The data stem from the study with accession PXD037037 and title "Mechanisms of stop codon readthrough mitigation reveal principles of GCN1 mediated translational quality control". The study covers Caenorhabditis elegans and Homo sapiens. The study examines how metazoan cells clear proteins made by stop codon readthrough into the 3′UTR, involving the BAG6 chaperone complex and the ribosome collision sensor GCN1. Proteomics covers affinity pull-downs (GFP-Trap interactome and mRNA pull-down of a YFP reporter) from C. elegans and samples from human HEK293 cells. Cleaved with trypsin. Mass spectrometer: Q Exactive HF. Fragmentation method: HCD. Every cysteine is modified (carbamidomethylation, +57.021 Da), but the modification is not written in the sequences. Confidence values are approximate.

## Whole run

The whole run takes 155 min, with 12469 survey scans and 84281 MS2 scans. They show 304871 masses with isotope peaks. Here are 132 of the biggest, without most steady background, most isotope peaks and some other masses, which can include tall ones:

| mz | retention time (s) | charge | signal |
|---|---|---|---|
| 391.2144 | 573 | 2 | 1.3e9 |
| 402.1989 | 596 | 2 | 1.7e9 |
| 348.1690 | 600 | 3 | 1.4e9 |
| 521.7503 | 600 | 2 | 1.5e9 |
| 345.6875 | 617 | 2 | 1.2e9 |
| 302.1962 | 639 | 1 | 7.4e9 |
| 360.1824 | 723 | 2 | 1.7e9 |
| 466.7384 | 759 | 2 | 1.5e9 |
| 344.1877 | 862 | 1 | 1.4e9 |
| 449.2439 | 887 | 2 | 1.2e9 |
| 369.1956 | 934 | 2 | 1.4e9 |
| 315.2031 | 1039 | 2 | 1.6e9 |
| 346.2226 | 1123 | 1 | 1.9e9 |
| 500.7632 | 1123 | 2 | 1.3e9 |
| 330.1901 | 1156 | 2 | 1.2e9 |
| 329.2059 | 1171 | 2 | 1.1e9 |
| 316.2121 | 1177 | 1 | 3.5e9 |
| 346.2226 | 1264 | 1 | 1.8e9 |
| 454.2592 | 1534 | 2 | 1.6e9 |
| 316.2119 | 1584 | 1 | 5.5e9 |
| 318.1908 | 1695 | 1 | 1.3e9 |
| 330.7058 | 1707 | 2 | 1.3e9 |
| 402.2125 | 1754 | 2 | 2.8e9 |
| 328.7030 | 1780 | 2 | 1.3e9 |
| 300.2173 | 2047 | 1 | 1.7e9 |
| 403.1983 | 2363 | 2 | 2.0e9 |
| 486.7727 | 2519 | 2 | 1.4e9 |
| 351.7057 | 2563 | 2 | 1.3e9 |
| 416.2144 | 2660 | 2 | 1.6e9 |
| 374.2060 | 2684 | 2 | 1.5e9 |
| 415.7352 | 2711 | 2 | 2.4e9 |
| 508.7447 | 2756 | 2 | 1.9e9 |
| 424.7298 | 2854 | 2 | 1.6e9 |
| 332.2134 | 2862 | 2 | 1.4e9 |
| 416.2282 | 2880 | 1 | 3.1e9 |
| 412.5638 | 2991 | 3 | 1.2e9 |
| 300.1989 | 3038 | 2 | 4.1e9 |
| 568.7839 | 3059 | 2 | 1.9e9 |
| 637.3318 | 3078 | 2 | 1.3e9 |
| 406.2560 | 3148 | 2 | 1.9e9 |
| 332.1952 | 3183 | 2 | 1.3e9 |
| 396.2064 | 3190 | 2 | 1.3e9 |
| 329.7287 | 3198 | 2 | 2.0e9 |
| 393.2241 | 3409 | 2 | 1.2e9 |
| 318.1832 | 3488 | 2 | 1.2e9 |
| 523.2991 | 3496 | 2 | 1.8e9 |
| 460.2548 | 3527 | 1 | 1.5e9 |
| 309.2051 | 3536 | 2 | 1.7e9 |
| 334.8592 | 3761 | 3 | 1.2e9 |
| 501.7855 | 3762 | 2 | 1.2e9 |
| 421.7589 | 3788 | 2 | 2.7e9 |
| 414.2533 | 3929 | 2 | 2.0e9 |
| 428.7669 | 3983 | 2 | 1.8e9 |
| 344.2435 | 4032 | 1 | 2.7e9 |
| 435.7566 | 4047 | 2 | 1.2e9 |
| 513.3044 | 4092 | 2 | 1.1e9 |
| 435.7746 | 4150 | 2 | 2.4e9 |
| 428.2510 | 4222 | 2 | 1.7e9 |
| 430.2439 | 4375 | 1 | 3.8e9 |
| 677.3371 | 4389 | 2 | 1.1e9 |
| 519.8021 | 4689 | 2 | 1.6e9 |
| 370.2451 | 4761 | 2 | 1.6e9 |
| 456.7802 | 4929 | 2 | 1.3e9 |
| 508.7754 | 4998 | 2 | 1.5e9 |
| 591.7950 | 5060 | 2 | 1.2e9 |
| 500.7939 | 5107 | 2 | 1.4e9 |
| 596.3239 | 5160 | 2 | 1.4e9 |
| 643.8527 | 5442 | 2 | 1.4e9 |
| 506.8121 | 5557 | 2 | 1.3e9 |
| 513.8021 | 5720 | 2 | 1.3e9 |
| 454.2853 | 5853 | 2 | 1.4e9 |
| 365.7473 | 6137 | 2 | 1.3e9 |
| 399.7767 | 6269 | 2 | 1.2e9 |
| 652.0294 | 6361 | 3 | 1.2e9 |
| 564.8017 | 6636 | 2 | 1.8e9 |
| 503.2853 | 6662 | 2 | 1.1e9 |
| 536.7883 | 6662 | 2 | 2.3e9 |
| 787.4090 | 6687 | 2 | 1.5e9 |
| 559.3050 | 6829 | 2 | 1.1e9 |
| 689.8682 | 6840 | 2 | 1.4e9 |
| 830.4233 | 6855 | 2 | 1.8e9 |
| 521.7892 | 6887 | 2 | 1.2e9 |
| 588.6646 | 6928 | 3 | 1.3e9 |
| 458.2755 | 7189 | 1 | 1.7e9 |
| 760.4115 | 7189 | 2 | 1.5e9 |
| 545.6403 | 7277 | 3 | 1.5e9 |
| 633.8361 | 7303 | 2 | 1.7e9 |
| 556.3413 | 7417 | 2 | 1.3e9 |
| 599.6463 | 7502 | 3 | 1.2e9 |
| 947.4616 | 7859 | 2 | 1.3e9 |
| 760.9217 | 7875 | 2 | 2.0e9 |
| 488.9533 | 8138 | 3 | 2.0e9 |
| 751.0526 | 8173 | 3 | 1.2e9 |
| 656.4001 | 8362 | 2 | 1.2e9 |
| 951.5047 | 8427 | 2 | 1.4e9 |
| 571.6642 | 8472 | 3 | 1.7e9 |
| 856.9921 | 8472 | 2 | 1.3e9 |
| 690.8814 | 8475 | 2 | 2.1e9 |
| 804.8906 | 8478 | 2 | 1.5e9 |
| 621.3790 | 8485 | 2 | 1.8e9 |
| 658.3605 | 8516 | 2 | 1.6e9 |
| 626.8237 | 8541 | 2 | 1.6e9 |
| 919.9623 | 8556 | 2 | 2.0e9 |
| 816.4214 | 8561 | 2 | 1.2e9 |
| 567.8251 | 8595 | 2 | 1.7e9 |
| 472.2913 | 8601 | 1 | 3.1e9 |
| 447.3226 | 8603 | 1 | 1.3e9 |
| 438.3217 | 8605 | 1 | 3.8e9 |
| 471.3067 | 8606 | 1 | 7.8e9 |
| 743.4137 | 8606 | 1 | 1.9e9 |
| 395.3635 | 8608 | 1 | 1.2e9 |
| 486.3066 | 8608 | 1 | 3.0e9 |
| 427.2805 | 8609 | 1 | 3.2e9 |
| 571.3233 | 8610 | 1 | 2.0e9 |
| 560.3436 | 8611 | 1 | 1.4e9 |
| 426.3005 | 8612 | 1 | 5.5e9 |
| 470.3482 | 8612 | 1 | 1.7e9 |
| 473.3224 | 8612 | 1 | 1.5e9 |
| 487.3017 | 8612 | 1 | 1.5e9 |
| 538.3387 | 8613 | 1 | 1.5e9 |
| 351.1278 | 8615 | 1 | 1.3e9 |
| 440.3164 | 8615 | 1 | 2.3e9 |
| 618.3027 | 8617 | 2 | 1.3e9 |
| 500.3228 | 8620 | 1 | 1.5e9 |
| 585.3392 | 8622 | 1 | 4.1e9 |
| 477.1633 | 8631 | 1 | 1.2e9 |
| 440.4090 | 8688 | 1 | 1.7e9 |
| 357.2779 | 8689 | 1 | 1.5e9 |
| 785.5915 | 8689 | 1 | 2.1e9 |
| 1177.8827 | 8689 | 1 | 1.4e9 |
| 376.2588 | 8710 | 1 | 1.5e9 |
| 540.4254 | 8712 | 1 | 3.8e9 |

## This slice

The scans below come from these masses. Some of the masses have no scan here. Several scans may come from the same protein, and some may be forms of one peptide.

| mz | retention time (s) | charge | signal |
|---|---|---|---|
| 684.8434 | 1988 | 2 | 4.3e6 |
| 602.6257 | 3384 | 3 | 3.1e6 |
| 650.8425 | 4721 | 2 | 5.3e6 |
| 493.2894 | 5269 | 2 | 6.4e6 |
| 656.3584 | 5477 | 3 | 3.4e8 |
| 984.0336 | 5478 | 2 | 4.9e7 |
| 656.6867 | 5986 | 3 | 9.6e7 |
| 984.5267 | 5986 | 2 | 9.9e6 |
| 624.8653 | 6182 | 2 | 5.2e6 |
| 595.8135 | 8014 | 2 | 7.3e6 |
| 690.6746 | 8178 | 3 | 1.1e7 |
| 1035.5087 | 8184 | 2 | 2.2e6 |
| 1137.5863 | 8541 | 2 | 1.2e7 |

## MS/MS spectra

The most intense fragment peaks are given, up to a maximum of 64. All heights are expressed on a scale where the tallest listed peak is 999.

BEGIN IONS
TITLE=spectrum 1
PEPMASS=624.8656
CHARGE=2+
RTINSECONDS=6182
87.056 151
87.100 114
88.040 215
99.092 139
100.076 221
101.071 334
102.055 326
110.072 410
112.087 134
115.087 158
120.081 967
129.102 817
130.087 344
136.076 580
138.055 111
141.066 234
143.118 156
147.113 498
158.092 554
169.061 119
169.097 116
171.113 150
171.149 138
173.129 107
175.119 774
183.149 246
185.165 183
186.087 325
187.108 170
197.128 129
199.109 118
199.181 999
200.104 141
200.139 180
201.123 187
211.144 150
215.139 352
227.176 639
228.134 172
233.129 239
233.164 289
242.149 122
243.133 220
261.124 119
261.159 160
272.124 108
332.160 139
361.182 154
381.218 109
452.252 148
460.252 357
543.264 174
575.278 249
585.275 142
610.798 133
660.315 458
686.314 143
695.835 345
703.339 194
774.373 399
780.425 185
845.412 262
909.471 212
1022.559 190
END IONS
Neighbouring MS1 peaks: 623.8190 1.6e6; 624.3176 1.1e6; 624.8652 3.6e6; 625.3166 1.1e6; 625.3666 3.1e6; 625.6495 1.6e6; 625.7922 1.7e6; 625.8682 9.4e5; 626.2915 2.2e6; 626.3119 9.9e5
Peak identities:
y1: 147.113
y3: 381.218
y4: 452.252
y7: 780.425
y8: 909.471
y9: 1022.559
b2: 227.176
y1-H2O: 129.102
y1-NH3: 130.087
a2: 199.181
internal VAA: 242.149
immonium Q: 101.071
immonium E: 102.055
immonium Y: 136.076
Peptide call: LLIETQVAAYK
Confidence in the match: high
Protein: Fatty-acid and retinol-binding protein 1 (far-3, Q19478)

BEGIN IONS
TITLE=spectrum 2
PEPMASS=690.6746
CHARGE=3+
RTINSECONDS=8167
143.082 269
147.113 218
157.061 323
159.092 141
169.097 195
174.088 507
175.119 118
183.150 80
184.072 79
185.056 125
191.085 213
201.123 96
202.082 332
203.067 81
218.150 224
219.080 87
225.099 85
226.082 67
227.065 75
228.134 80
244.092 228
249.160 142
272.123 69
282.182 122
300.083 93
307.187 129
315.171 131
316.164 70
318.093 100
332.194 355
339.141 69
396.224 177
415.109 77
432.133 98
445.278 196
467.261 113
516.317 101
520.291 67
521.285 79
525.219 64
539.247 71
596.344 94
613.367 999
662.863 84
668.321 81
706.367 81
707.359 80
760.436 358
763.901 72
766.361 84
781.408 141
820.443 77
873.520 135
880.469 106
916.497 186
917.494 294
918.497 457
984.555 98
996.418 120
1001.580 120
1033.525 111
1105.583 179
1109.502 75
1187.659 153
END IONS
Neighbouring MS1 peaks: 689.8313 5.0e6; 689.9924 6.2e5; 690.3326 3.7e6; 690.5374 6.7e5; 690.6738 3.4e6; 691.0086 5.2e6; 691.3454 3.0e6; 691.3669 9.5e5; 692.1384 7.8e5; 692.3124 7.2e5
Peak identities:
y1: 147.113
y2: 218.150
y3: 332.194
y4: 445.278
y5: 516.317
y6: 613.367
y6++: 307.187
y7: 760.436
y8: 873.520
y9: 1001.580
y10: 1187.659
y11++: 662.863
b2: 202.082
b4: 432.133
y2-NH3: 201.123
y6-NH3: 596.344
y9-NH3: 984.555
b2-H2O: 184.072
b2-NH3: 185.056
b3-NH3: 300.083
b4-NH3: 415.109
a2: 174.088
internal PA: 169.097
internal SD: 203.067
internal SH: 225.099
internal IN: 228.134
internal PAL: 282.182
internal FPA: 316.164
internal SDD: 318.093
internal NSH: 339.141
internal PALN: 396.224
internal PALNA: 467.261
internal NSHW: 525.219
immonium W: 159.092
Peptide call: NSDDINSHWQIFPALNAK
Confidence in the match: high
Protein: MIR domain-containing protein (CELE_R12E2.13, O61793)
Looks chimeric with: YLGPAVLMQAYR [z=2] - y1 175.119, y5 668.321, y6 781.408, y7 880.469, y10 1105.583

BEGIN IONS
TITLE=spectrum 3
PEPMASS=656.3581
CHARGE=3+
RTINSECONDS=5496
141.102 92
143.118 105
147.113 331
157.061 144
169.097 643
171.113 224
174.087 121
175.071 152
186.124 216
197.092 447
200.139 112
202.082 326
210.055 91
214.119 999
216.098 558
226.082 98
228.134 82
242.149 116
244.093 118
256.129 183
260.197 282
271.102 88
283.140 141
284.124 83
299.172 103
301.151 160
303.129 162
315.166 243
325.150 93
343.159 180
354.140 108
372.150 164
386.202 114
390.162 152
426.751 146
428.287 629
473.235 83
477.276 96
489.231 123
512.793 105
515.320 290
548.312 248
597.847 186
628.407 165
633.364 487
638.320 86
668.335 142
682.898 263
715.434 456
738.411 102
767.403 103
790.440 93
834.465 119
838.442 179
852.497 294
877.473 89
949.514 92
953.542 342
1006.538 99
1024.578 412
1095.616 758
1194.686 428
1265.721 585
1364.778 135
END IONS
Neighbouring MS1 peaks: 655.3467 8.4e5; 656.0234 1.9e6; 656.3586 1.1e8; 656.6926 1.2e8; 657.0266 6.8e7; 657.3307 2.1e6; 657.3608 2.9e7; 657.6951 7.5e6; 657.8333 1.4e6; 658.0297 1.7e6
Peak identities:
y1: 147.113
y2: 260.197
y4: 428.287
y5: 515.320
y6: 628.407
y7: 715.434
y8: 852.497
y8++: 426.751
y9: 953.542
y9++: 477.276
y10: 1024.578
y10++: 512.793
y11: 1095.616
y11++: 548.312
y12: 1194.686
y12++: 597.847
y13: 1265.721
y13++: 633.364
y14: 1364.778
y14++: 682.898
y16++: 790.440
y18++: 877.473
b2: 214.119
b3: 301.151
y15-NH3++: 738.411
b2-NH3: 197.092
b3-H2O: 283.140
b3-NH3: 284.124
a2: 186.124
internal PA-CO: 141.102
internal VA-CO: 143.118
internal SS-H2O: 157.061
internal PA: 169.097
internal VA: 171.113
internal NS-CO: 174.087
internal SS: 175.071
internal QV-CO: 200.139
internal NS: 202.082
internal SQ: 216.098
internal QV: 228.134
internal AVA: 242.149
internal SPA: 256.129
internal QVA: 299.172
internal SSQ: 303.129
internal SQV: 315.166
internal SQVA: 386.202
internal SSSQ: 390.162
Peptide call: VNSSSQVAVAATHSLSPALK
Confidence in the match: high
Protein: Probable voltage-dependent anion-selective channel (vdac-1, Q21752)

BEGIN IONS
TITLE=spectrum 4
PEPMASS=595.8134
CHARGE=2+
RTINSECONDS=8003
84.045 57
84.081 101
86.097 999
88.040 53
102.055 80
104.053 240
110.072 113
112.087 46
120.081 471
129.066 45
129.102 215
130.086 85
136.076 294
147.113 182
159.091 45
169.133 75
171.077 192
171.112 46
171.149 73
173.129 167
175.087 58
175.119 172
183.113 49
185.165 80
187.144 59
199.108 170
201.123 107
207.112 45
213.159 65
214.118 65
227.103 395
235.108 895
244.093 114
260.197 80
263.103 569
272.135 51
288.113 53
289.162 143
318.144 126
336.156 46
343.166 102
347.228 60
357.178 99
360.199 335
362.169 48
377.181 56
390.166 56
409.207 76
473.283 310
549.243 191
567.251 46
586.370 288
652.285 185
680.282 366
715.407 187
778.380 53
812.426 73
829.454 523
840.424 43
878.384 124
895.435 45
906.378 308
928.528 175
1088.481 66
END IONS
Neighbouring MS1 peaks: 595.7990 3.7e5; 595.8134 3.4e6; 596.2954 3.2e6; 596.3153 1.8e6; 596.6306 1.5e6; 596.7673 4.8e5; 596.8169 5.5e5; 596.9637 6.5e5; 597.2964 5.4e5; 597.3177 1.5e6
Peak identities:
y1: 175.119
y3: 289.162
y4: 360.199
y5: 473.283
y6: 586.370
y7: 715.407
y8: 829.454
y9: 928.528
b2: 263.103
b3: 362.169
y3-NH3: 272.135
y8-NH3: 812.426
a1: 88.040
a2: 235.108
internal AG: 129.066
internal VN: 214.118
internal NE: 244.093
internal NEL: 357.178
immonium E-H2O: 84.045
immonium L/I: 86.097
immonium E: 102.055
immonium R-NH3: 112.087
immonium F: 120.081
Peptide call: DFVNELIAGGR
Confidence in the match: high
Protein: Fatty-acid and retinol-binding protein 1 (far-3, Q19478)

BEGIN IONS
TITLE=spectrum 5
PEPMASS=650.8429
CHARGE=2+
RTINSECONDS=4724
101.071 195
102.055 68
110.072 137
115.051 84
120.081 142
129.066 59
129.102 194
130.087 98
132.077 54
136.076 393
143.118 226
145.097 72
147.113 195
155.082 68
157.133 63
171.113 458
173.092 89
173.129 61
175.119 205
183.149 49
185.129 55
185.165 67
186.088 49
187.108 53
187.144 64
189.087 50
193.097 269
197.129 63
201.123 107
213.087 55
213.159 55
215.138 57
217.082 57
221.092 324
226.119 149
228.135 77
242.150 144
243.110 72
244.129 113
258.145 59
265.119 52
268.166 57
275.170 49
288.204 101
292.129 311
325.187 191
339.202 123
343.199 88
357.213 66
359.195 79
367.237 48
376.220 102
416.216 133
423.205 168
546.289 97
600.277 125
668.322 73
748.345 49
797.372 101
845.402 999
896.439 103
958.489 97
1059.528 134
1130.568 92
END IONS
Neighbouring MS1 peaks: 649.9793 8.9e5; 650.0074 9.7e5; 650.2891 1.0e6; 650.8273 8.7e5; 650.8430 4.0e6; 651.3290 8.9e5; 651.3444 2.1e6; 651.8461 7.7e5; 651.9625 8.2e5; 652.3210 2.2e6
Peak identities:
y1: 175.119
y2: 288.204
y4: 546.289
y6: 748.345
y7: 845.402
y7++: 423.205
y8: 958.489
y9: 1059.528
y10: 1130.568
b2: 171.113
b3: 242.150
b4: 343.199
b4-H2O: 325.187
a2: 143.118
internal AAT-H2O: 226.119
internal AAT: 244.129
internal AATL: 357.213
immonium E: 102.055
Peptide call: VAATLPSDEELR
Confidence in the match: high
Protein: NADH dehydrogenase [ubiquinone] 1 beta subcomplex subunit 11, mitochondrial (ndub-11, O44509)
Looks chimeric with: GYALVEYETQK [z=2] - y1 147.113, b2 221.092, y2 275.170, b3 292.129, y3 376.220, y5 668.322, y6 797.372, y7 896.439

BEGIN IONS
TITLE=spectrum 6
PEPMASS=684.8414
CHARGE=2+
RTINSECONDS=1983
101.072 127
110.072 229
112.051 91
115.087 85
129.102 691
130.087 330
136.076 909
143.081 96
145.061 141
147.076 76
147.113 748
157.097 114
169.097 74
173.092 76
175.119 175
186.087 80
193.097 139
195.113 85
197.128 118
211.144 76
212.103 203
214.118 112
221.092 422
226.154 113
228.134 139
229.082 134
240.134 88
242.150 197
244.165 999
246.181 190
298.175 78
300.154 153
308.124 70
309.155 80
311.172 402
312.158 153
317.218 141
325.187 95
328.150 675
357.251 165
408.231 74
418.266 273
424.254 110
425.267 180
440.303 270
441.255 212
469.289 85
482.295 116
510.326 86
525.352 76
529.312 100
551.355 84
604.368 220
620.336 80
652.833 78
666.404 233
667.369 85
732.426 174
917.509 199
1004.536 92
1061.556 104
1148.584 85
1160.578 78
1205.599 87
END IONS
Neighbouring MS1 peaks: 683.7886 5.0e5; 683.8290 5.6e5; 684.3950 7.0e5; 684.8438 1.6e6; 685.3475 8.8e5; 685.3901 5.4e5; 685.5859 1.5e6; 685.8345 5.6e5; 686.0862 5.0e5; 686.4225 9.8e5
Peak identities:
y1: 147.113
y2: 246.181
y3: 317.218
y4: 418.266
y6: 604.368
y7: 732.426
y9: 917.509
y10: 1004.536
y11: 1061.556
y12: 1148.584
b2: 221.092
b3: 308.124
y1-H2O: 129.102
y1-NH3: 130.087
a2: 193.097
immonium Q: 101.072
immonium Y: 136.076
Peptide call: YGSGSGQQSVTAVK
Confidence in the match: high
Protein: MIR domain-containing protein (CELE_R12E2.13, O61793)

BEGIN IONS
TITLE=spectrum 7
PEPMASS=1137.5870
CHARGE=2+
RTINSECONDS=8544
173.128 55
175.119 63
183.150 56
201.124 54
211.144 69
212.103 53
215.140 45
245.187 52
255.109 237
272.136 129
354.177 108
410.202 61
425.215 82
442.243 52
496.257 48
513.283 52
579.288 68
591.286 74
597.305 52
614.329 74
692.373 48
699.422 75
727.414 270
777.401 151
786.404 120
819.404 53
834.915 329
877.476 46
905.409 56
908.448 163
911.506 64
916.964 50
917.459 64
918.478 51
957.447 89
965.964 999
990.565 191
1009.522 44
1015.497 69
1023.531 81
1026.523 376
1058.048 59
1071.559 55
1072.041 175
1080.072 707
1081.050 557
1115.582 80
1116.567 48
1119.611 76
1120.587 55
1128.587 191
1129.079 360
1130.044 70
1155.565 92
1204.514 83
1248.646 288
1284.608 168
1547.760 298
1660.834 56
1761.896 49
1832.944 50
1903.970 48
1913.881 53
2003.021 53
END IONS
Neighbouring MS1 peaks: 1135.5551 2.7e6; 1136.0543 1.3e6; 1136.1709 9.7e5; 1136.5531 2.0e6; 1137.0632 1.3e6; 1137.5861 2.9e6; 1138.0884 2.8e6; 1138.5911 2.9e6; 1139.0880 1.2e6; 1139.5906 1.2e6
Peak identities:
y2: 245.187
y7: 877.476
y8: 990.565
y9: 1119.611
y10: 1248.646
y13: 1547.760
y14: 1660.834
y15: 1761.896
y16: 1832.944
y16++: 916.964
y17: 1903.970
y18: 2003.021
y19++: 1080.072
b2: 272.136
b4: 442.243
b5: 513.283
b6: 614.329
b7: 727.414
b9: 911.506
b10: 1026.523
b11: 1155.565
b12: 1284.608
b14++: 777.401
b15++: 834.915
b16++: 908.448
b17++: 965.964
b18++: 1015.497
b19++: 1072.041
y19-NH3++: 1071.559
b2-NH3: 255.109
b3-NH3: 354.177
b4-NH3: 425.215
b5-NH3: 496.257
b6-NH3: 597.305
b17-NH3: 1913.881
b17-NH3++: 957.447
precursor-H2O++: 1128.587
precursor-NH3++: 1129.079
internal LP-CO: 183.150
internal LP: 211.144
internal TL: 215.140
y16++ iso1: 917.459
Peptide call: DRVAATLPSDEELRDFDVLI
Confidence in the match: high
Protein: NADH dehydrogenase [ubiquinone] 1 beta subcomplex subunit 11, mitochondrial (ndub-11, O44509)

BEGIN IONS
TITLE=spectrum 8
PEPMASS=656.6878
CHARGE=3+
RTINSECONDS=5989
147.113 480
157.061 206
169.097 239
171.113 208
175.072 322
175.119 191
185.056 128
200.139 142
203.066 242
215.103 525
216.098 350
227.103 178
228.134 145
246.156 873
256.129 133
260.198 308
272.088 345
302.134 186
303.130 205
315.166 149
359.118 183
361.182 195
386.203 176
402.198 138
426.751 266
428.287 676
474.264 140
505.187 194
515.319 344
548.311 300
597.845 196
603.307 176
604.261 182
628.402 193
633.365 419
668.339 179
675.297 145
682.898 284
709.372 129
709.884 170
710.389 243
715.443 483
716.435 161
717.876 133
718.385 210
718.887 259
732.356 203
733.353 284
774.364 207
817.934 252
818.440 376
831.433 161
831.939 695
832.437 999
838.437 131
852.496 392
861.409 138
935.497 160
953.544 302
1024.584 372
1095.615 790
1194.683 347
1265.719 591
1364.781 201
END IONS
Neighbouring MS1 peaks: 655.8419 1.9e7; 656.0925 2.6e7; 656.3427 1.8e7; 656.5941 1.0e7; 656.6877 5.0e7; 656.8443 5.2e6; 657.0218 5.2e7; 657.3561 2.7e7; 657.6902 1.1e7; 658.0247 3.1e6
Compared with scan 3, the neutral mass is about 0.99 Da heavier. The peaks in common include scan 3's y11, y11++, y12, y12++, y13, y13++, y14 and y14++. Shifted by that mass: scan 3's b2 to 215.103, b3 to 302.134.
Peak identities:
y1: 147.113
y2: 260.198
y4: 428.287
y5: 515.319
y6: 628.402
y7: 715.443
y8: 852.496
y8++: 426.751
y9: 953.544
y10: 1024.584
y11: 1095.615
y11++: 548.311
y12: 1194.683
y12++: 597.845
y13: 1265.719
y13++: 633.365
y14: 1364.781
y14++: 682.898
b2: 215.103
b3: 302.134
b6: 604.261
b8: 774.364
internal SS-H2O: 157.061
internal PA: 169.097
internal VA: 171.113
internal SS: 175.072
internal N[Deamidated]S-H2O: 185.056
internal QV-CO: 200.139
internal N[Deamidated]S: 203.066
internal SQ: 216.098
internal QV: 228.134
internal SPA: 256.129
internal SSQ: 303.130
internal SQV: 315.166
internal SQVA: 386.203
internal SSQV: 402.198
Peptide call: VN[Deamidated]SSSQVAVAATHSLSPALK
Confidence in the match: high
Protein: Probable voltage-dependent anion-selective channel (vdac-1, Q21752)

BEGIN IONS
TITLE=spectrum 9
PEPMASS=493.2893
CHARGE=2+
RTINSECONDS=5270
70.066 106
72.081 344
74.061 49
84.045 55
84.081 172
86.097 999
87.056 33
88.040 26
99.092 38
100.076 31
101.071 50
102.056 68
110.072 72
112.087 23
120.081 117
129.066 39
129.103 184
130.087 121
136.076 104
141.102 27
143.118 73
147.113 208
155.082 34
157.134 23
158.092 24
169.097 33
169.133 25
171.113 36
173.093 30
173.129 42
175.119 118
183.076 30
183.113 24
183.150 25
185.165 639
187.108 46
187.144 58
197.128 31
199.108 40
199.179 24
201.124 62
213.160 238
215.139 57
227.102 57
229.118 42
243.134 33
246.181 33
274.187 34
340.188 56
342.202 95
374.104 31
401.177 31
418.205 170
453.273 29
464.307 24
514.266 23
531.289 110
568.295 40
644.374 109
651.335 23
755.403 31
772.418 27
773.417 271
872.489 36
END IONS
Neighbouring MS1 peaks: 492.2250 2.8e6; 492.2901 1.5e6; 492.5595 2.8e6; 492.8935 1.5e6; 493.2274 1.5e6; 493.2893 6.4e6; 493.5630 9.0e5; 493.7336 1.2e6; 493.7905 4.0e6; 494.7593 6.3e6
Peak identities:
y1: 175.119
y4: 418.205
y5: 531.289
y6: 644.374
y7: 773.417
y8: 872.489
b2: 213.160
b3: 342.202
y1-NH3: 158.092
y4-NH3: 401.177
y5-NH3: 514.266
y7-H2O: 755.403
a2: 185.165
internal LG-CO: 143.118
internal LG: 171.113
internal VE-CO: 201.124
internal EL-CO: 215.139
internal VE: 229.118
internal EL: 243.134
immonium V: 72.081
immonium E-H2O: 84.045
immonium L/I: 86.097
immonium E: 102.056
immonium R-NH3: 112.087
Peptide call: LVELLGGER
Confidence in the match: high
Protein: E3 ubiquitin-protein ligase hecd-1 (hecd-1, V6CLA2)

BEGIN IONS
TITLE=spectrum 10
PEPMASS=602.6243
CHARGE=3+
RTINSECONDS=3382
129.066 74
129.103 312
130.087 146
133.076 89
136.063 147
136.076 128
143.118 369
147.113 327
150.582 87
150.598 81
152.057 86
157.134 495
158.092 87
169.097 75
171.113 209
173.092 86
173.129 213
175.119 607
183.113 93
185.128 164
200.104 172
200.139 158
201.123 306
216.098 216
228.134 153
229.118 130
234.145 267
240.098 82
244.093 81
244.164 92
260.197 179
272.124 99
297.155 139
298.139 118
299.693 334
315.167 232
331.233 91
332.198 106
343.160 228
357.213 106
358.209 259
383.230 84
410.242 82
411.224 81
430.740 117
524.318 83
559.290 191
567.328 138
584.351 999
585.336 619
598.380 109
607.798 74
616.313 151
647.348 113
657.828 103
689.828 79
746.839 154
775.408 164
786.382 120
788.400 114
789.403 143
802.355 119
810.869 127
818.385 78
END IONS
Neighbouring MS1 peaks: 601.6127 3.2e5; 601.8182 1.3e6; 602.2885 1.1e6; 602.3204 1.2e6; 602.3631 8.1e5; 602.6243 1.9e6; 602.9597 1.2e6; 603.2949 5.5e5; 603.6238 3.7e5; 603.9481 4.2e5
Peak identities:
y1: 175.119
y5: 598.380
y5++: 299.693
y7++: 430.740
y10++: 559.290
y11++: 616.313
y12++: 689.828
y14++: 818.385
b2: 171.113
y1-NH3: 158.092
y11-NH3++: 607.798
y12-CH4SO++: 657.828
y14-CH4SO++: 786.382
a2: 143.118
Peptide call: AVEQM[Oxidation]NGAEFN[Deamidated]GRPLR
Confidence in the match: high
Protein: RRM domain-containing protein (rbm-3.1, O45712)

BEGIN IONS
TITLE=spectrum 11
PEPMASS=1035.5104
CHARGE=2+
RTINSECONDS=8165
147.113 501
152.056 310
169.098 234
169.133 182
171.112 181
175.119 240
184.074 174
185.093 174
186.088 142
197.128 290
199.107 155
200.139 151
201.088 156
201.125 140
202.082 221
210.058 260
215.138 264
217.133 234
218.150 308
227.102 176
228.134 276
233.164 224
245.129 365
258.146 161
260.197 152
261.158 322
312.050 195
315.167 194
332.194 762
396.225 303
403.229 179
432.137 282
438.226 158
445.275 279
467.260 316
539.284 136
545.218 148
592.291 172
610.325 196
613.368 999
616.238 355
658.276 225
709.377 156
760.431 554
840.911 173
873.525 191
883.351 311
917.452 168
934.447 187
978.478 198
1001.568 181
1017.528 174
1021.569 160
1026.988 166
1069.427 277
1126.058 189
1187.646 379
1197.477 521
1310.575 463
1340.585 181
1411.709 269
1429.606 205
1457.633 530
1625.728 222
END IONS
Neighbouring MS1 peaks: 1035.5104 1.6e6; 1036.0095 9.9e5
The same neutral mass as scan 2, in a different charge state and at about the same time. Recurring here: that scan's y2, y3, y4, y6, y7, y8, y9 and y10.
Peak identities:
y1: 147.113
y2: 218.150
y3: 332.194
y4: 445.275
y6: 613.368
y7: 760.431
y8: 873.525
y9: 1001.568
y10: 1187.646
y17++: 978.478
b2: 202.082
b4: 432.137
b5: 545.218
b8: 883.351
b9: 1069.427
b10: 1197.477
b11: 1310.575
b12: 1457.633
b14: 1625.728
y2-H2O: 200.139
y2-NH3: 201.125
y3-NH3: 315.167
b2-H2O: 184.074
precursor-NH3++: 1026.988
internal PA: 169.098
internal NA: 186.088
internal FP-CO: 217.133
internal IN: 228.134
internal IF-CO: 233.164
internal FP: 245.129
internal IF: 261.158
internal PALN: 396.225
internal PALNA: 467.260
Peptide call: NSDDINSHWQIFPALNAK
Confidence in the match: high
Protein: MIR domain-containing protein (CELE_R12E2.13, O61793)

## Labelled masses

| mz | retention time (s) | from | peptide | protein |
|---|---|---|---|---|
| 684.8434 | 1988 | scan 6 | YGSGSGQQSVTAVK | MIR domain-containing protein (O61793) |
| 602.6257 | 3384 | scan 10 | AVEQM[Oxidation]NGAEFN[Deamidated]GRPLR | rbm-3.1 |
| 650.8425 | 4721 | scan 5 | VAATLPSDEELR | ndub-11 |
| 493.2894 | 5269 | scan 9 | LVELLGGER | hecd-1 |
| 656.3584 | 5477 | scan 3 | VNSSSQVAVAATHSLSPALK | vdac-1 |
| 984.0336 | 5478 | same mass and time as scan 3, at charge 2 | VNSSSQVAVAATHSLSPALK | vdac-1 |
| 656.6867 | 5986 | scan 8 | VN[Deamidated]SSSQVAVAATHSLSPALK | vdac-1 |
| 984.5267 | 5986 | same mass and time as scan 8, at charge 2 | VN[Deamidated]SSSQVAVAATHSLSPALK | vdac-1 |
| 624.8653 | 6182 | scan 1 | LLIETQVAAYK | far-3 |
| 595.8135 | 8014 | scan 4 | DFVNELIAGGR | far-3 |
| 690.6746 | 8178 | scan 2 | NSDDINSHWQIFPALNAK | MIR domain-containing protein (O61793) |
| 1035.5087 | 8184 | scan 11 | NSDDINSHWQIFPALNAK | MIR domain-containing protein (O61793) |
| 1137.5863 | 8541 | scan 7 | DRVAATLPSDEELRDFDVLI | ndub-11 |

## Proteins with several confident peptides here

- Scans 1 and 4: 2 peptides of Fatty-acid and retinol-binding protein 1 (far-3, Q19478). These scans cover residues 110-120 and 139-149 of its 189 residues.
- Scans 2, 6 and 11: 2 peptides of MIR domain-containing protein (CELE_R12E2.13, O61793). These scans cover residues 50-81 of its 206 residues.
- Scans 5 and 7: 2 peptides of NADH dehydrogenase [ubiquinone] 1 beta subcomplex subunit 11, mitochondrial (ndub-11, O44509). These scans cover residues 162-181 of its 181 residues.